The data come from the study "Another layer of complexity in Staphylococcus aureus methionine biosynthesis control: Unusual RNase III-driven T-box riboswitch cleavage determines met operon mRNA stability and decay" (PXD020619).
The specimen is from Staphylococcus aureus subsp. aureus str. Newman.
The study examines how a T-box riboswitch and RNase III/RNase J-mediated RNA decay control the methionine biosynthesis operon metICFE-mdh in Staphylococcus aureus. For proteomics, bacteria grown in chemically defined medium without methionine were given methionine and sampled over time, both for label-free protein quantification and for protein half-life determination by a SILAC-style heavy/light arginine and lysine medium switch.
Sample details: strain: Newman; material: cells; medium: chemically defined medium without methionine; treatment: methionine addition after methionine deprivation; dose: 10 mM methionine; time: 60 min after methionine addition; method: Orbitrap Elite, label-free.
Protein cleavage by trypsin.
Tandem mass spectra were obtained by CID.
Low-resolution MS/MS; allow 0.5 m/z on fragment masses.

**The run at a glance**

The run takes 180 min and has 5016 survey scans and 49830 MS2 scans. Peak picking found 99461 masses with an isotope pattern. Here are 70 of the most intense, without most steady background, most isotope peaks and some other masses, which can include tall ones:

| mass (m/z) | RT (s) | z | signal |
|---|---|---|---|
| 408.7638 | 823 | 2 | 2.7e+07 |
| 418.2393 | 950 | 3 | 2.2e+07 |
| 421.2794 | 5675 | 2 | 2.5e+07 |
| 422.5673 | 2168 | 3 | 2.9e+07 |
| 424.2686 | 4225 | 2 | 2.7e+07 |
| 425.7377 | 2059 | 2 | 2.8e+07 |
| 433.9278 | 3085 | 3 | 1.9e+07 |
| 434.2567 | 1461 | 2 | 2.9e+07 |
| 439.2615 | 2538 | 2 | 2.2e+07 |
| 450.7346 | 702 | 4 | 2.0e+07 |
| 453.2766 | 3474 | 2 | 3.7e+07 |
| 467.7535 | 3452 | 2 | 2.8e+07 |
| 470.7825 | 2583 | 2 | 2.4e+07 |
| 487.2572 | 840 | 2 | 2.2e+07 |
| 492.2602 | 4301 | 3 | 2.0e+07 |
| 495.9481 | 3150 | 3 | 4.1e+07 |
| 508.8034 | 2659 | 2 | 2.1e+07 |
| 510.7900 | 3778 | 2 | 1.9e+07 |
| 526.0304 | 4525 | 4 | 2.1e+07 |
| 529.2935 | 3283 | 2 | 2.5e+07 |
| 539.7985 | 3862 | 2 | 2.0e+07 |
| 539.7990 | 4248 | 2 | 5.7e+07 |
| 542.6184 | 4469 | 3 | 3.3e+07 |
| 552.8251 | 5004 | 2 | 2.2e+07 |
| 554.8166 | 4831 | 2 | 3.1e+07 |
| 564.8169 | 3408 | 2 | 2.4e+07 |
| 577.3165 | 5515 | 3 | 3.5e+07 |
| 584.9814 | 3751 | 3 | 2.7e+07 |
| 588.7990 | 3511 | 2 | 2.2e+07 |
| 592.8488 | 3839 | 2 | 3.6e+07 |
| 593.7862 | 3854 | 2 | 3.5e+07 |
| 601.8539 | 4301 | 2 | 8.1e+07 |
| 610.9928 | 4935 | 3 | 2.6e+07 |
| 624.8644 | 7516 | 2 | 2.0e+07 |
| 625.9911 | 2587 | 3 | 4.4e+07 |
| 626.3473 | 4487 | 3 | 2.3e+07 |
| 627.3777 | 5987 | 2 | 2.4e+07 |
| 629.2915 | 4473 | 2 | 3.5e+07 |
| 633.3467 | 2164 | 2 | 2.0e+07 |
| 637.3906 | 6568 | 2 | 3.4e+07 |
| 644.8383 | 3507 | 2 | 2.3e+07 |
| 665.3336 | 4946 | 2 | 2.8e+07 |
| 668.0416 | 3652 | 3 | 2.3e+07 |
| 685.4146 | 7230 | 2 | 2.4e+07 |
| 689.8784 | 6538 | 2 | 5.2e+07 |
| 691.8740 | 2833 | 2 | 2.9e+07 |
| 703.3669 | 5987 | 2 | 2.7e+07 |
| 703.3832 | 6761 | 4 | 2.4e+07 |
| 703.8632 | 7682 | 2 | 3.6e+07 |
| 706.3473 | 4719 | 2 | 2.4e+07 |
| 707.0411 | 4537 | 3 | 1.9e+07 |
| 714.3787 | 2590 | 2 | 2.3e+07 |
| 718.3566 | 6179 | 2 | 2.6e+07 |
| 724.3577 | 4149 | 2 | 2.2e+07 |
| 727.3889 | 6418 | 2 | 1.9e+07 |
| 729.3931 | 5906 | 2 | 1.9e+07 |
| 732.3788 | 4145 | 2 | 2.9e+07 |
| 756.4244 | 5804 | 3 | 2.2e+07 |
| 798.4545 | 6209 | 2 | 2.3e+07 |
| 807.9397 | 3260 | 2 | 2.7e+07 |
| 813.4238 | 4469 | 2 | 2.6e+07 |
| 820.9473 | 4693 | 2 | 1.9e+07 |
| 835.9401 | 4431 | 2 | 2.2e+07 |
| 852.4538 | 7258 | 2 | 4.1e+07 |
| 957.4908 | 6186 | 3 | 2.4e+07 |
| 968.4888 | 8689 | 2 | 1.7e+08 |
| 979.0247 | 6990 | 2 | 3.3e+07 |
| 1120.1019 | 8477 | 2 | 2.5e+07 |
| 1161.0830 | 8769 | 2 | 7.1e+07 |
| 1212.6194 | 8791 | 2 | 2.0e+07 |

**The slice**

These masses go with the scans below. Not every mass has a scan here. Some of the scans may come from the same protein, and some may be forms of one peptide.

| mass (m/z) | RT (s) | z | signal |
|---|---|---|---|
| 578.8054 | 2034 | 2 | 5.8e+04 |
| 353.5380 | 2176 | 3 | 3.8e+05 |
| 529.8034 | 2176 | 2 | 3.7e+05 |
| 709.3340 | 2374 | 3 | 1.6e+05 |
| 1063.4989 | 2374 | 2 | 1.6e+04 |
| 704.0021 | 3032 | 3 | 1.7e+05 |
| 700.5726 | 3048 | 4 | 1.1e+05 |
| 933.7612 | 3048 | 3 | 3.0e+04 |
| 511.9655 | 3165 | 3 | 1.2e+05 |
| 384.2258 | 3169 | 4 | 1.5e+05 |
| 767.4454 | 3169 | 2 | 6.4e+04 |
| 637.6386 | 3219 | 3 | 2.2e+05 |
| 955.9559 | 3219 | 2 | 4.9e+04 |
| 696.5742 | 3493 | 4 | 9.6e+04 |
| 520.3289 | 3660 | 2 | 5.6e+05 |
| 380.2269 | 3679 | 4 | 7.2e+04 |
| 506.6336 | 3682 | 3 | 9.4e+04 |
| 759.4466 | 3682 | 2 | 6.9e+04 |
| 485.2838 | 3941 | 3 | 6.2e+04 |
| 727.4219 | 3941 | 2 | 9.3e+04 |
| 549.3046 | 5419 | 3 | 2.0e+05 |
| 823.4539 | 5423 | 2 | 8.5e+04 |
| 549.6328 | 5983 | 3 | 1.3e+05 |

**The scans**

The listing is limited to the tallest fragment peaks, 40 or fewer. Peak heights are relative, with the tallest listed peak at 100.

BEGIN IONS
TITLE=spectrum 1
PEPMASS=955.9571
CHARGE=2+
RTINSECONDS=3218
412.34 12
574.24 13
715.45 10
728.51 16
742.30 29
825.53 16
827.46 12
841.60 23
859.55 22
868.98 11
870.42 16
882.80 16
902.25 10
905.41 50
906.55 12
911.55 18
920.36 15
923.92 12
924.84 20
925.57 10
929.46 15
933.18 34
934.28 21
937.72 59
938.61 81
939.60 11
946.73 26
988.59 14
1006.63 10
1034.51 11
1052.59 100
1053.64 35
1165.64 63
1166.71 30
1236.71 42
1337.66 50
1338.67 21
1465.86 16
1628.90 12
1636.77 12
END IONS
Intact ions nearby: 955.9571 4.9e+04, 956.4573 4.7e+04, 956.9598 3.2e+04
Identified fragments: y3 (412.34), b5 (574.24), b7-H2O (728.51), y6 (742.30), b8-H2O (841.60), b8 (859.55), y7 (905.41), y7 M+1 (906.55), b9-H2O (988.59), b9 (1006.63), y8-H2O (1034.51), y8 (1052.59), y8 M+1 (1053.64), y9 (1165.64), y9 M+1 (1166.71), y10 (1236.71), y11 (1337.66), y11 M+1 (1338.67), y12 (1465.86), y13 (1628.90), b14 (1636.77)
Best candidate: GPQYQTAIFYTNDHQK
Reliability: almost certain, 99%
From: Peptide methionine sulfoxide reductase MsrA 1 (msrA1, P0A081)

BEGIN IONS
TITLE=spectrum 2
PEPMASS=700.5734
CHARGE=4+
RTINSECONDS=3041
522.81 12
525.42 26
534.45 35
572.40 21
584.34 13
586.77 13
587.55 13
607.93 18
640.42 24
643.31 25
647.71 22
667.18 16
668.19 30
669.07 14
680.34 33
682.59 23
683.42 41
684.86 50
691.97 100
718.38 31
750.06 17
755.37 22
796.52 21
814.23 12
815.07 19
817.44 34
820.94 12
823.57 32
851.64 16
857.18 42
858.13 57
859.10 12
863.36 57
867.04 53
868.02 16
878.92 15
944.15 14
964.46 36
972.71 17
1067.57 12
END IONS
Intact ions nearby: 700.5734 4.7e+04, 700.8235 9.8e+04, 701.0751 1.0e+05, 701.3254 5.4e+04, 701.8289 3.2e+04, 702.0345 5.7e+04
Identified fragments: b9^2 (522.81), y11^2 (534.45), b10^2 (586.77), y6 (640.42), b18^3 (682.59), b12^2 (750.06), y7 (755.37), y21^3 (796.52), b13^2 (823.57), y23^3 (863.36), b14^2 (867.04), b16^2 (944.15), b17^2 (972.71), y11 (1067.57)
Best candidate: LVEAHDIEHQYYM[Oxidation]SPGGTDGGEIHK
Reliability: almost certain, 99%
From: Glutamyl-aminopeptidase (NWMN_1638, A0A0H3KH34)

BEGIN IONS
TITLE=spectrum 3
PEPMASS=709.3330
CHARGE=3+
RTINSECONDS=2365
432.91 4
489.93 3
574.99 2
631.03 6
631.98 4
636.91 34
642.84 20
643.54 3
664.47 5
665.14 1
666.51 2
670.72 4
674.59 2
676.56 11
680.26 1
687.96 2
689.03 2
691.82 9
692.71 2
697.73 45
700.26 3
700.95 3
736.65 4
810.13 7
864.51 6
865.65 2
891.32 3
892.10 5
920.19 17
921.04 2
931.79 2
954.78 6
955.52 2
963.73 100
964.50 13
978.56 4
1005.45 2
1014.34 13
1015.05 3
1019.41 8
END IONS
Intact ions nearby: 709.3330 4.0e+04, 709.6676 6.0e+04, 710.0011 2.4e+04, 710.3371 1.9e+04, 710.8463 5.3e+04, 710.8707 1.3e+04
Identified fragments: y7^2 (432.91), y8^2 (489.93), b11^2 (574.99), y17-H2O^3 (636.91), y17^3 (642.84), y18^3 (676.56), y13^2 (736.65), y14^2 (810.13), y7 (864.51), y7 M+1 (865.65), y16^2 (920.19), y17^2 (963.73), y8 (978.56), y18^2 (1014.34), b10 (1019.41)
Best candidate: VTSGYM[Oxidation]GGHIENPTYEQVK
Reliability: almost certain, 99%
From: Peptide methionine sulfoxide reductase MsrA 1 (msrA1, P0A081)

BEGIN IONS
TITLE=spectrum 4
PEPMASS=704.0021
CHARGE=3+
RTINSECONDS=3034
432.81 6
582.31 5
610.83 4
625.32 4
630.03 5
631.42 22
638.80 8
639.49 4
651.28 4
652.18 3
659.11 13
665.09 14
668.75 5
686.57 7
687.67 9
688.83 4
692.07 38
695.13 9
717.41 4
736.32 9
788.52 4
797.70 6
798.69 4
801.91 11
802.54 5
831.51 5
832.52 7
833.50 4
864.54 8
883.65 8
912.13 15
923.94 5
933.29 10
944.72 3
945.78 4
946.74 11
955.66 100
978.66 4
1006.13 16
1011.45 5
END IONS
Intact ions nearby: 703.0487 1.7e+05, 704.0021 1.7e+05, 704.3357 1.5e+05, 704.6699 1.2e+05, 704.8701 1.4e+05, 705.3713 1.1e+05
Relative to scan 3, this peptide measures about 15.99 Da lighter. Recurring here: that scan's y7, y8 and y13^2. Shifted by that mass, divided by the ion's charge: scan 3's y14^2 to 801.91, y16^2 to 912.13, y17^2 to 955.66, y18^2 to 1006.13.
Identified fragments: y10^2 (610.83), y13^2 (736.32), y14^2 (801.91), y7 (864.54), y15^2 (883.65), y16^2 (912.13), b17^2 (933.29), y17-H2O^2 or y17-NH3^2 (946.74), y17^2 (955.66), y8 (978.66), y18^2 (1006.13)
Best candidate: VTSGYMGGHIENPTYEQVK
Reliability: almost certain, 99%
From: Peptide methionine sulfoxide reductase MsrA 1 (msrA1, P0A081)

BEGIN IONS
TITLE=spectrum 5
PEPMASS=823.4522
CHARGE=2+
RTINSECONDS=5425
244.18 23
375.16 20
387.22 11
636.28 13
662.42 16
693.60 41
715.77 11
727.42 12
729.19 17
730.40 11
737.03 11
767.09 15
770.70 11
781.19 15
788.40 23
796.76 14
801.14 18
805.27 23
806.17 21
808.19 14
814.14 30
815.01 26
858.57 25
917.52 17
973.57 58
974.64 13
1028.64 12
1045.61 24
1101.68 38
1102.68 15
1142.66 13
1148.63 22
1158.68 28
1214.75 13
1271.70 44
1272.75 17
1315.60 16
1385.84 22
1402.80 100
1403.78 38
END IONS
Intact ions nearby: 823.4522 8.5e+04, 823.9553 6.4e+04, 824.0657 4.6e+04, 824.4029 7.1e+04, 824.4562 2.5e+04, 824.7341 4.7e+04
Identified fragments: y2 (244.18), y3 or b3 (375.16), y13^2 (693.60), y14^2 (767.09), b7 (788.40), y8 (858.57), b8 (917.52), y9 (973.57), y9 M+1 (974.64), b10-NH3 (1028.64), b10 (1045.61), y10 (1101.68), y10 M+1 (1102.68), b11 (1158.68), y11 (1214.75), y12 (1271.70), y12 M+1 (1272.75), y13 (1385.84), b13 (1402.80), b13 M+1 (1403.78)
Best candidate: LFNGLKDEGAILMPK
Reliability: almost certain, 99%
From: Uncharacterized protein (NWMN_1118, A0A0H3KFY3)

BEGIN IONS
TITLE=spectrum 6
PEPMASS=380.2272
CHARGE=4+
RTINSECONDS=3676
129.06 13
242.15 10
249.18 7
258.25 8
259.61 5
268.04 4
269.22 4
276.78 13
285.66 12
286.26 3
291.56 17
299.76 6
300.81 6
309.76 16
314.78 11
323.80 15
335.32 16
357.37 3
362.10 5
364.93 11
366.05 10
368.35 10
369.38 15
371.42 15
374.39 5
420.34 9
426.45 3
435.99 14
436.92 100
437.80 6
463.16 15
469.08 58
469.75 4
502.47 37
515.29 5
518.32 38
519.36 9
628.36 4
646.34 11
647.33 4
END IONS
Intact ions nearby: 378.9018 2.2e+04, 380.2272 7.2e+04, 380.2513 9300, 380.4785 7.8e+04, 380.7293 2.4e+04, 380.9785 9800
Identified fragments: b2 (242.15), b5^2 (258.25), y4^2 (259.61), b6^2 or y5^2 (323.80), y8^3 (335.32), b3 (357.37), b7-H2O^2 or y6-H2O^2 (371.42), y7^2 or b8^2 (436.92), y12^3 (469.08), y8^2 (502.47), b5 (515.29), y4 (518.32), y4 M+1 (519.36), y5 or b6 (646.34)
Best candidate: IKDGTMILKPVFR
Reliability: almost certain, 99%
From: Glutamyl-aminopeptidase (NWMN_1638, A0A0H3KH34)

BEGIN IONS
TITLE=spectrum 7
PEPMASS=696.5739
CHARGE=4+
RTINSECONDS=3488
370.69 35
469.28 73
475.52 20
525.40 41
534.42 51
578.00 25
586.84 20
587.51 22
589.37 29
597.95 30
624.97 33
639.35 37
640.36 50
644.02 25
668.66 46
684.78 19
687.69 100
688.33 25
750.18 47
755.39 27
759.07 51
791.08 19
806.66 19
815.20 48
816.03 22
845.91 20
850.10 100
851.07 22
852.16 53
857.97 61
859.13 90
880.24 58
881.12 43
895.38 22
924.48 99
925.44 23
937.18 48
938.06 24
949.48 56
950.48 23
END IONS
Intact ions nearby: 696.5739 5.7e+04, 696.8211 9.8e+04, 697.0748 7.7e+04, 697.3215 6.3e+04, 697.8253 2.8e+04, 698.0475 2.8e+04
Relative to scan 2, the neutral mass is about 16.00 Da lighter. The peaks in common include that scan's b10^2, b12^2, y6, y7 and y11^2. Moved by the same mass, divided by the ion's charge: that scan's b14^2 to 859.13, y23^3 to 857.97.
Identified fragments: y11^2 (534.42), y12^2 (578.00), b10^2 (586.84), y6 (640.36), b12^2 (750.18), y7 (755.39), y15^2 or b13-H2O^2 (806.66), b13^2 or y22^3 (815.20), y23^3 (857.97), b14^2 (859.13), y9-H2O (895.38)
Best candidate: LVEAHDIEHQYYMSPGGTDGGEIHK
Reliability: highly likely, 90%
From: Glutamyl-aminopeptidase (NWMN_1638, A0A0H3KH34)

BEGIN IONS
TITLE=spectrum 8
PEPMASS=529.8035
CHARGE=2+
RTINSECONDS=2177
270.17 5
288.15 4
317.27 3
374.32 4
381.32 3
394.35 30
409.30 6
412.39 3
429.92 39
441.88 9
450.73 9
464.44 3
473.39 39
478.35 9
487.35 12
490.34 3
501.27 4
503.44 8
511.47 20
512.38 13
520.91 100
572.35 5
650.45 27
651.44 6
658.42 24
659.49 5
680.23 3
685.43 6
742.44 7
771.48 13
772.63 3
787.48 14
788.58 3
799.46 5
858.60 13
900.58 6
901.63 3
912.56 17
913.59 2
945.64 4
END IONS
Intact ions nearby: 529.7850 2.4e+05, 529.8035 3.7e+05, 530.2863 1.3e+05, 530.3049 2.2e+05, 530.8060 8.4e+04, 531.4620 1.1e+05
Identified fragments: y3 (317.27), a4 (381.32), y7^2 (394.35), b4 (409.30), y4-H2O (412.39), y8^2 (429.92), y9^2 (473.39), y5 (487.35), prec-H2O^2 (520.91), b5 (572.35), y6 (650.45), y6 M+1 (651.44), b7 (742.44), a8 (771.48), y7 (787.48), y7 M+1 (788.58), b8 (799.46), y8 (858.60), b9 (912.56), b9 M+1 (913.59), y9 (945.64)
Best candidate: LSAHYGLGLK
Reliability: almost certain, 99%
From: Phosphoribosylformylglycinamidine synthase subunit PurL (purL, A6QFS7)

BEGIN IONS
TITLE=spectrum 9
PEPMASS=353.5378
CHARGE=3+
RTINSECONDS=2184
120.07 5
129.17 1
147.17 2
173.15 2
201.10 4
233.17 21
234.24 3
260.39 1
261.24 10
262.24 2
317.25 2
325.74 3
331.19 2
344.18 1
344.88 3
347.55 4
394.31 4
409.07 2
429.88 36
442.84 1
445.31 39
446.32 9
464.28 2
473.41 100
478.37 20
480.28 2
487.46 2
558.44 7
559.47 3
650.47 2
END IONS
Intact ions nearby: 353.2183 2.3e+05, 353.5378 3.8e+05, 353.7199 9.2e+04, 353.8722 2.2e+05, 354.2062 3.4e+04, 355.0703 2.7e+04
The same neutral mass as scan 8, at another charge and at about the same time. The peaks in common include that scan's y6, y7^2, y8^2 and y9^2.
Identified fragments: y1 (147.17), a2 (173.15), b2 (201.10), y6^2 (325.74), y7^2 (394.31), y8^2 (429.88), y9^2 (473.41), y6 (650.47)
Best candidate: LSAHYGLGLK
Reliability: almost certain, 99%
From: Phosphoribosylformylglycinamidine synthase subunit PurL (purL, A6QFS7)

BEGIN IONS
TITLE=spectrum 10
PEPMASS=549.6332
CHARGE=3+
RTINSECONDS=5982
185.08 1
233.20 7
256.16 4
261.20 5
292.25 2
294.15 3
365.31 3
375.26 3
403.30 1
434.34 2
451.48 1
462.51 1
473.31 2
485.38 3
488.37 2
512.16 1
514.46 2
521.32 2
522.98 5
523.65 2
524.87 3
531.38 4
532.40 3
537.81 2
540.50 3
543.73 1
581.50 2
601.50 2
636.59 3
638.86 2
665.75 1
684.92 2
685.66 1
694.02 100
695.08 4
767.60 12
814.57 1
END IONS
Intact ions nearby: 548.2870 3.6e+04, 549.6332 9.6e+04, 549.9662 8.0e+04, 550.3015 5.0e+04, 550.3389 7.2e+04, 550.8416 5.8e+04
Identified fragments: a2 (233.20), b2 (261.20), y7^2 (365.31), y3 (375.26), y12^2 (636.59), y13-H2O^2 (684.92), y13^2 (694.02), y14^2 (767.60)
Best candidate: LFN[Deamidated]GLKDEGAILMPK
Reliability: more likely than not, 80%
From: Uncharacterized protein (NWMN_1118, A0A0H3KFY3), if the peptide is right

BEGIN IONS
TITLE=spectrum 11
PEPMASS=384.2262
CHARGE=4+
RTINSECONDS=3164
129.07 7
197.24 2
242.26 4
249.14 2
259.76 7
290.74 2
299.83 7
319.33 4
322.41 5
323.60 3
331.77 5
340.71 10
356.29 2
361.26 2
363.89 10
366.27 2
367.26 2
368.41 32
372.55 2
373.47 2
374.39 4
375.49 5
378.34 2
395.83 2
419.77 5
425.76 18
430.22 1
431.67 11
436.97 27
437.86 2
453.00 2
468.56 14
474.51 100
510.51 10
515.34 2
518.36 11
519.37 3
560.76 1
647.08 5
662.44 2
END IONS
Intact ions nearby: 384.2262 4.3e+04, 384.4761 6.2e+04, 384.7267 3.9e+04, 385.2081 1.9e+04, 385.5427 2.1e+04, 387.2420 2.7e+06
Compared with scan 6, this peptide measures about 16.00 Da heavier. Recurring here: that scan's b2, b5, y4 and y4^2. Moved by the same mass, divided by the ion's charge: that scan's y8^2 to 510.51, y8^3 to 340.71, y12^3 to 474.51.
Identified fragments: b2 (242.26), y4^2 (259.76), y2 (322.41), b6^2 (331.77), y8^3 (340.71), y9-H2O^3 (368.41), y11-H2O^3 (425.76), y11^3 (431.67), y7^2 (436.97), y12-H2O^3 (468.56), y12^3 (474.51), y8^2 (510.51), b5 (515.34), y4 (518.36), y4 M+1 (519.37), y11^2 (647.08)
Best candidate: IKDGTM[Oxidation]ILKPVFR
Reliability: almost certain, 99%
From: Glutamyl-aminopeptidase (NWMN_1638, A0A0H3KH34)

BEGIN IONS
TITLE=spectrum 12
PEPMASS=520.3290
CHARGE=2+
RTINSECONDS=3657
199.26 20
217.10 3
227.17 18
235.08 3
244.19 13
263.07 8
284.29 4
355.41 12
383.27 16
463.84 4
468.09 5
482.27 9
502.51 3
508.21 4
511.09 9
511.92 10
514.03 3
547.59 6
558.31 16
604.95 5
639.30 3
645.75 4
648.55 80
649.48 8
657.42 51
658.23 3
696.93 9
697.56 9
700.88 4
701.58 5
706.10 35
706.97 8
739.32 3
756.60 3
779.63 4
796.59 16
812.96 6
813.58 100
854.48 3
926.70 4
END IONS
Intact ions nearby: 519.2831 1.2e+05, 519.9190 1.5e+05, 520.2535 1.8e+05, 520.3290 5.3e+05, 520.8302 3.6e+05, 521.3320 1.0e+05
Identified fragments: a2 (199.26), b2 (227.17), y2 (244.19), b3 (284.29), a4 (355.41), b4 (383.27), y9^2 (463.84), b5 (482.27), prec-H2O^2 (511.09), y5 (558.31), y6 (657.42), y6 M+1 (658.23), y7 (756.60), b8-NH3 (779.63), b8 (796.59), y8 (813.58), y9 (926.70)
Best candidate: IIGVVSNIPK
Reliability: almost certain, 99%
From: Glutamyl-aminopeptidase (NWMN_1638, A0A0H3KH34)

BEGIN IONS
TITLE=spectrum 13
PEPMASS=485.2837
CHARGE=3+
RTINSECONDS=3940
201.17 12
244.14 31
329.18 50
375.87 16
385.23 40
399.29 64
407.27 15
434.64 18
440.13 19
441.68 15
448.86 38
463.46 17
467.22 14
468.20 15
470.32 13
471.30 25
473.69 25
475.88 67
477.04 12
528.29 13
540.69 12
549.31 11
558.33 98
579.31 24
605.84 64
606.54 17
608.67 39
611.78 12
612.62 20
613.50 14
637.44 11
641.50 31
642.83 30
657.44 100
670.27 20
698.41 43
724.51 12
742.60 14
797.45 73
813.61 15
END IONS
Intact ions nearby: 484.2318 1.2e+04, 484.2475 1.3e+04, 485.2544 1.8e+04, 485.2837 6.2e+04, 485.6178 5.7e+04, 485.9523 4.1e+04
Relative to scan 12, this peptide measures about 414.19 Da heavier. The peaks in common include that scan's y2, y5, y6 and y8. Shifted by that mass: that scan's b2 to 641.50 (b6 here), b3 to 698.41 (b7 here), b4 to 797.45 (b8 here).
Identified fragments: y2 (244.14), y6^2 (329.18), b8^2 (399.29), y8^2 (407.27), b9^2 (448.86), y4 (471.30), b5 (528.29), b11^2 (549.31), y5 (558.33), b12^2 (605.84), b6 (641.50), y6 (657.44), y13^2 (670.27), b7 (698.41), b8 (797.45), y8 (813.61)
Best candidate: NGDKIIGVVSNIPK
Reliability: almost certain, 99%
From: Glutamyl-aminopeptidase (NWMN_1638, A0A0H3KH34)

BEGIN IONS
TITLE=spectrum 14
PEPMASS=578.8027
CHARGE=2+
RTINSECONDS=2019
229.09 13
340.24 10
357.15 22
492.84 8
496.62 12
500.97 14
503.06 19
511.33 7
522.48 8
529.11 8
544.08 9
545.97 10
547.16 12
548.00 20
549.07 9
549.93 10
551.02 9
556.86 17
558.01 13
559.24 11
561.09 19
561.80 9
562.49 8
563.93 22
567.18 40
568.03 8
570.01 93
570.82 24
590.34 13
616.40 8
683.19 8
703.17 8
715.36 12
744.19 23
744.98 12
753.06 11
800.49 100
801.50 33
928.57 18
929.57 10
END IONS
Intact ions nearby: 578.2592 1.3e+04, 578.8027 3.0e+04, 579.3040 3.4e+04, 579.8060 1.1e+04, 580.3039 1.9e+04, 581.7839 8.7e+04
Identified fragments: b2 (229.09), b3 (357.15), b5 (567.18), b5 M+1 (568.03), prec-H2O^2 (570.01), y6 (590.34), y8 (800.49), y8 M+1 (801.50), y9 (928.57), y9 M+1 (929.57)
Best candidate: [Carbamidomethyl]-GNQPLSGELGK
Reliability: more likely than not, 70%
From: Glutamyl-aminopeptidase (NWMN_1638, A0A0H3KH34), if the peptide is right

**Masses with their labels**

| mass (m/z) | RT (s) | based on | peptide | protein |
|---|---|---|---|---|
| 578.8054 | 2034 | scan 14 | [Carbamidomethyl]-GNQPLSGELGK (uncertain) | Glutamyl-aminopeptidase (A0A0H3KH34), if the peptide is right |
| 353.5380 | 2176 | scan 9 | LSAHYGLGLK | purL |
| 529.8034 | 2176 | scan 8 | LSAHYGLGLK | purL |
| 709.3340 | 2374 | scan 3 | VTSGYM[Oxidation]GGHIENPTYEQVK | msrA1 |
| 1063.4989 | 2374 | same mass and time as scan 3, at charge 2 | VTSGYM[Oxidation]GGHIENPTYEQVK | msrA1 |
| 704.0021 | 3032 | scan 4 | VTSGYMGGHIENPTYEQVK | msrA1 |
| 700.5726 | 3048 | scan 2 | LVEAHDIEHQYYM[Oxidation]SPGGTDGGEIHK | Glutamyl-aminopeptidase (A0A0H3KH34) |
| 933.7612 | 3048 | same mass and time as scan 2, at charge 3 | LVEAHDIEHQYYM[Oxidation]SPGGTDGGEIHK | Glutamyl-aminopeptidase (A0A0H3KH34) |
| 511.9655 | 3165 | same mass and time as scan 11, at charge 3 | IKDGTM[Oxidation]ILKPVFR | Glutamyl-aminopeptidase (A0A0H3KH34) |
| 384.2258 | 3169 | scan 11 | IKDGTM[Oxidation]ILKPVFR | Glutamyl-aminopeptidase (A0A0H3KH34) |
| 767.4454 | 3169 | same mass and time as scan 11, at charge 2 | IKDGTM[Oxidation]ILKPVFR | Glutamyl-aminopeptidase (A0A0H3KH34) |
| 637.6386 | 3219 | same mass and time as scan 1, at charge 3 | GPQYQTAIFYTNDHQK | msrA1 |
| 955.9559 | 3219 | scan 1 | GPQYQTAIFYTNDHQK | msrA1 |
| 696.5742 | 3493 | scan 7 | LVEAHDIEHQYYMSPGGTDGGEIHK | Glutamyl-aminopeptidase (A0A0H3KH34) |
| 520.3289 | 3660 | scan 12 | IIGVVSNIPK | Glutamyl-aminopeptidase (A0A0H3KH34) |
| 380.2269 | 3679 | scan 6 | IKDGTMILKPVFR | Glutamyl-aminopeptidase (A0A0H3KH34) |
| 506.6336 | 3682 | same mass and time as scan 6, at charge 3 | IKDGTMILKPVFR | Glutamyl-aminopeptidase (A0A0H3KH34) |
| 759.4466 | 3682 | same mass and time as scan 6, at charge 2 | IKDGTMILKPVFR | Glutamyl-aminopeptidase (A0A0H3KH34) |
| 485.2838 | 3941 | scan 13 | NGDKIIGVVSNIPK | Glutamyl-aminopeptidase (A0A0H3KH34) |
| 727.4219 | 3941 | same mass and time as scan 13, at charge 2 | NGDKIIGVVSNIPK | Glutamyl-aminopeptidase (A0A0H3KH34) |
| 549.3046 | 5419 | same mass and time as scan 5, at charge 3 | LFNGLKDEGAILMPK | Uncharacterized protein (A0A0H3KFY3) |
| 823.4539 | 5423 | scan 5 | LFNGLKDEGAILMPK | Uncharacterized protein (A0A0H3KFY3) |
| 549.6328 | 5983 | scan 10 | LFN[Deamidated]GLKDEGAILMPK (uncertain) | Uncharacterized protein (A0A0H3KFY3), if the peptide is right |

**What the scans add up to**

- Scans 1, 3 and 4: 2 peptides of Peptide methionine sulfoxide reductase MsrA 1 (msrA1, P0A081). These scans cover residues 29-47 and 92-107 of its 169 residues.
- Scans 2, 6, 7, 11, 12 and 13: 4 peptides of Glutamyl-aminopeptidase (NWMN_1638, A0A0H3KH34). These scans cover residues 111-124, 262-274 and 280-304 of its 358 residues. Scan 14 may belong here too.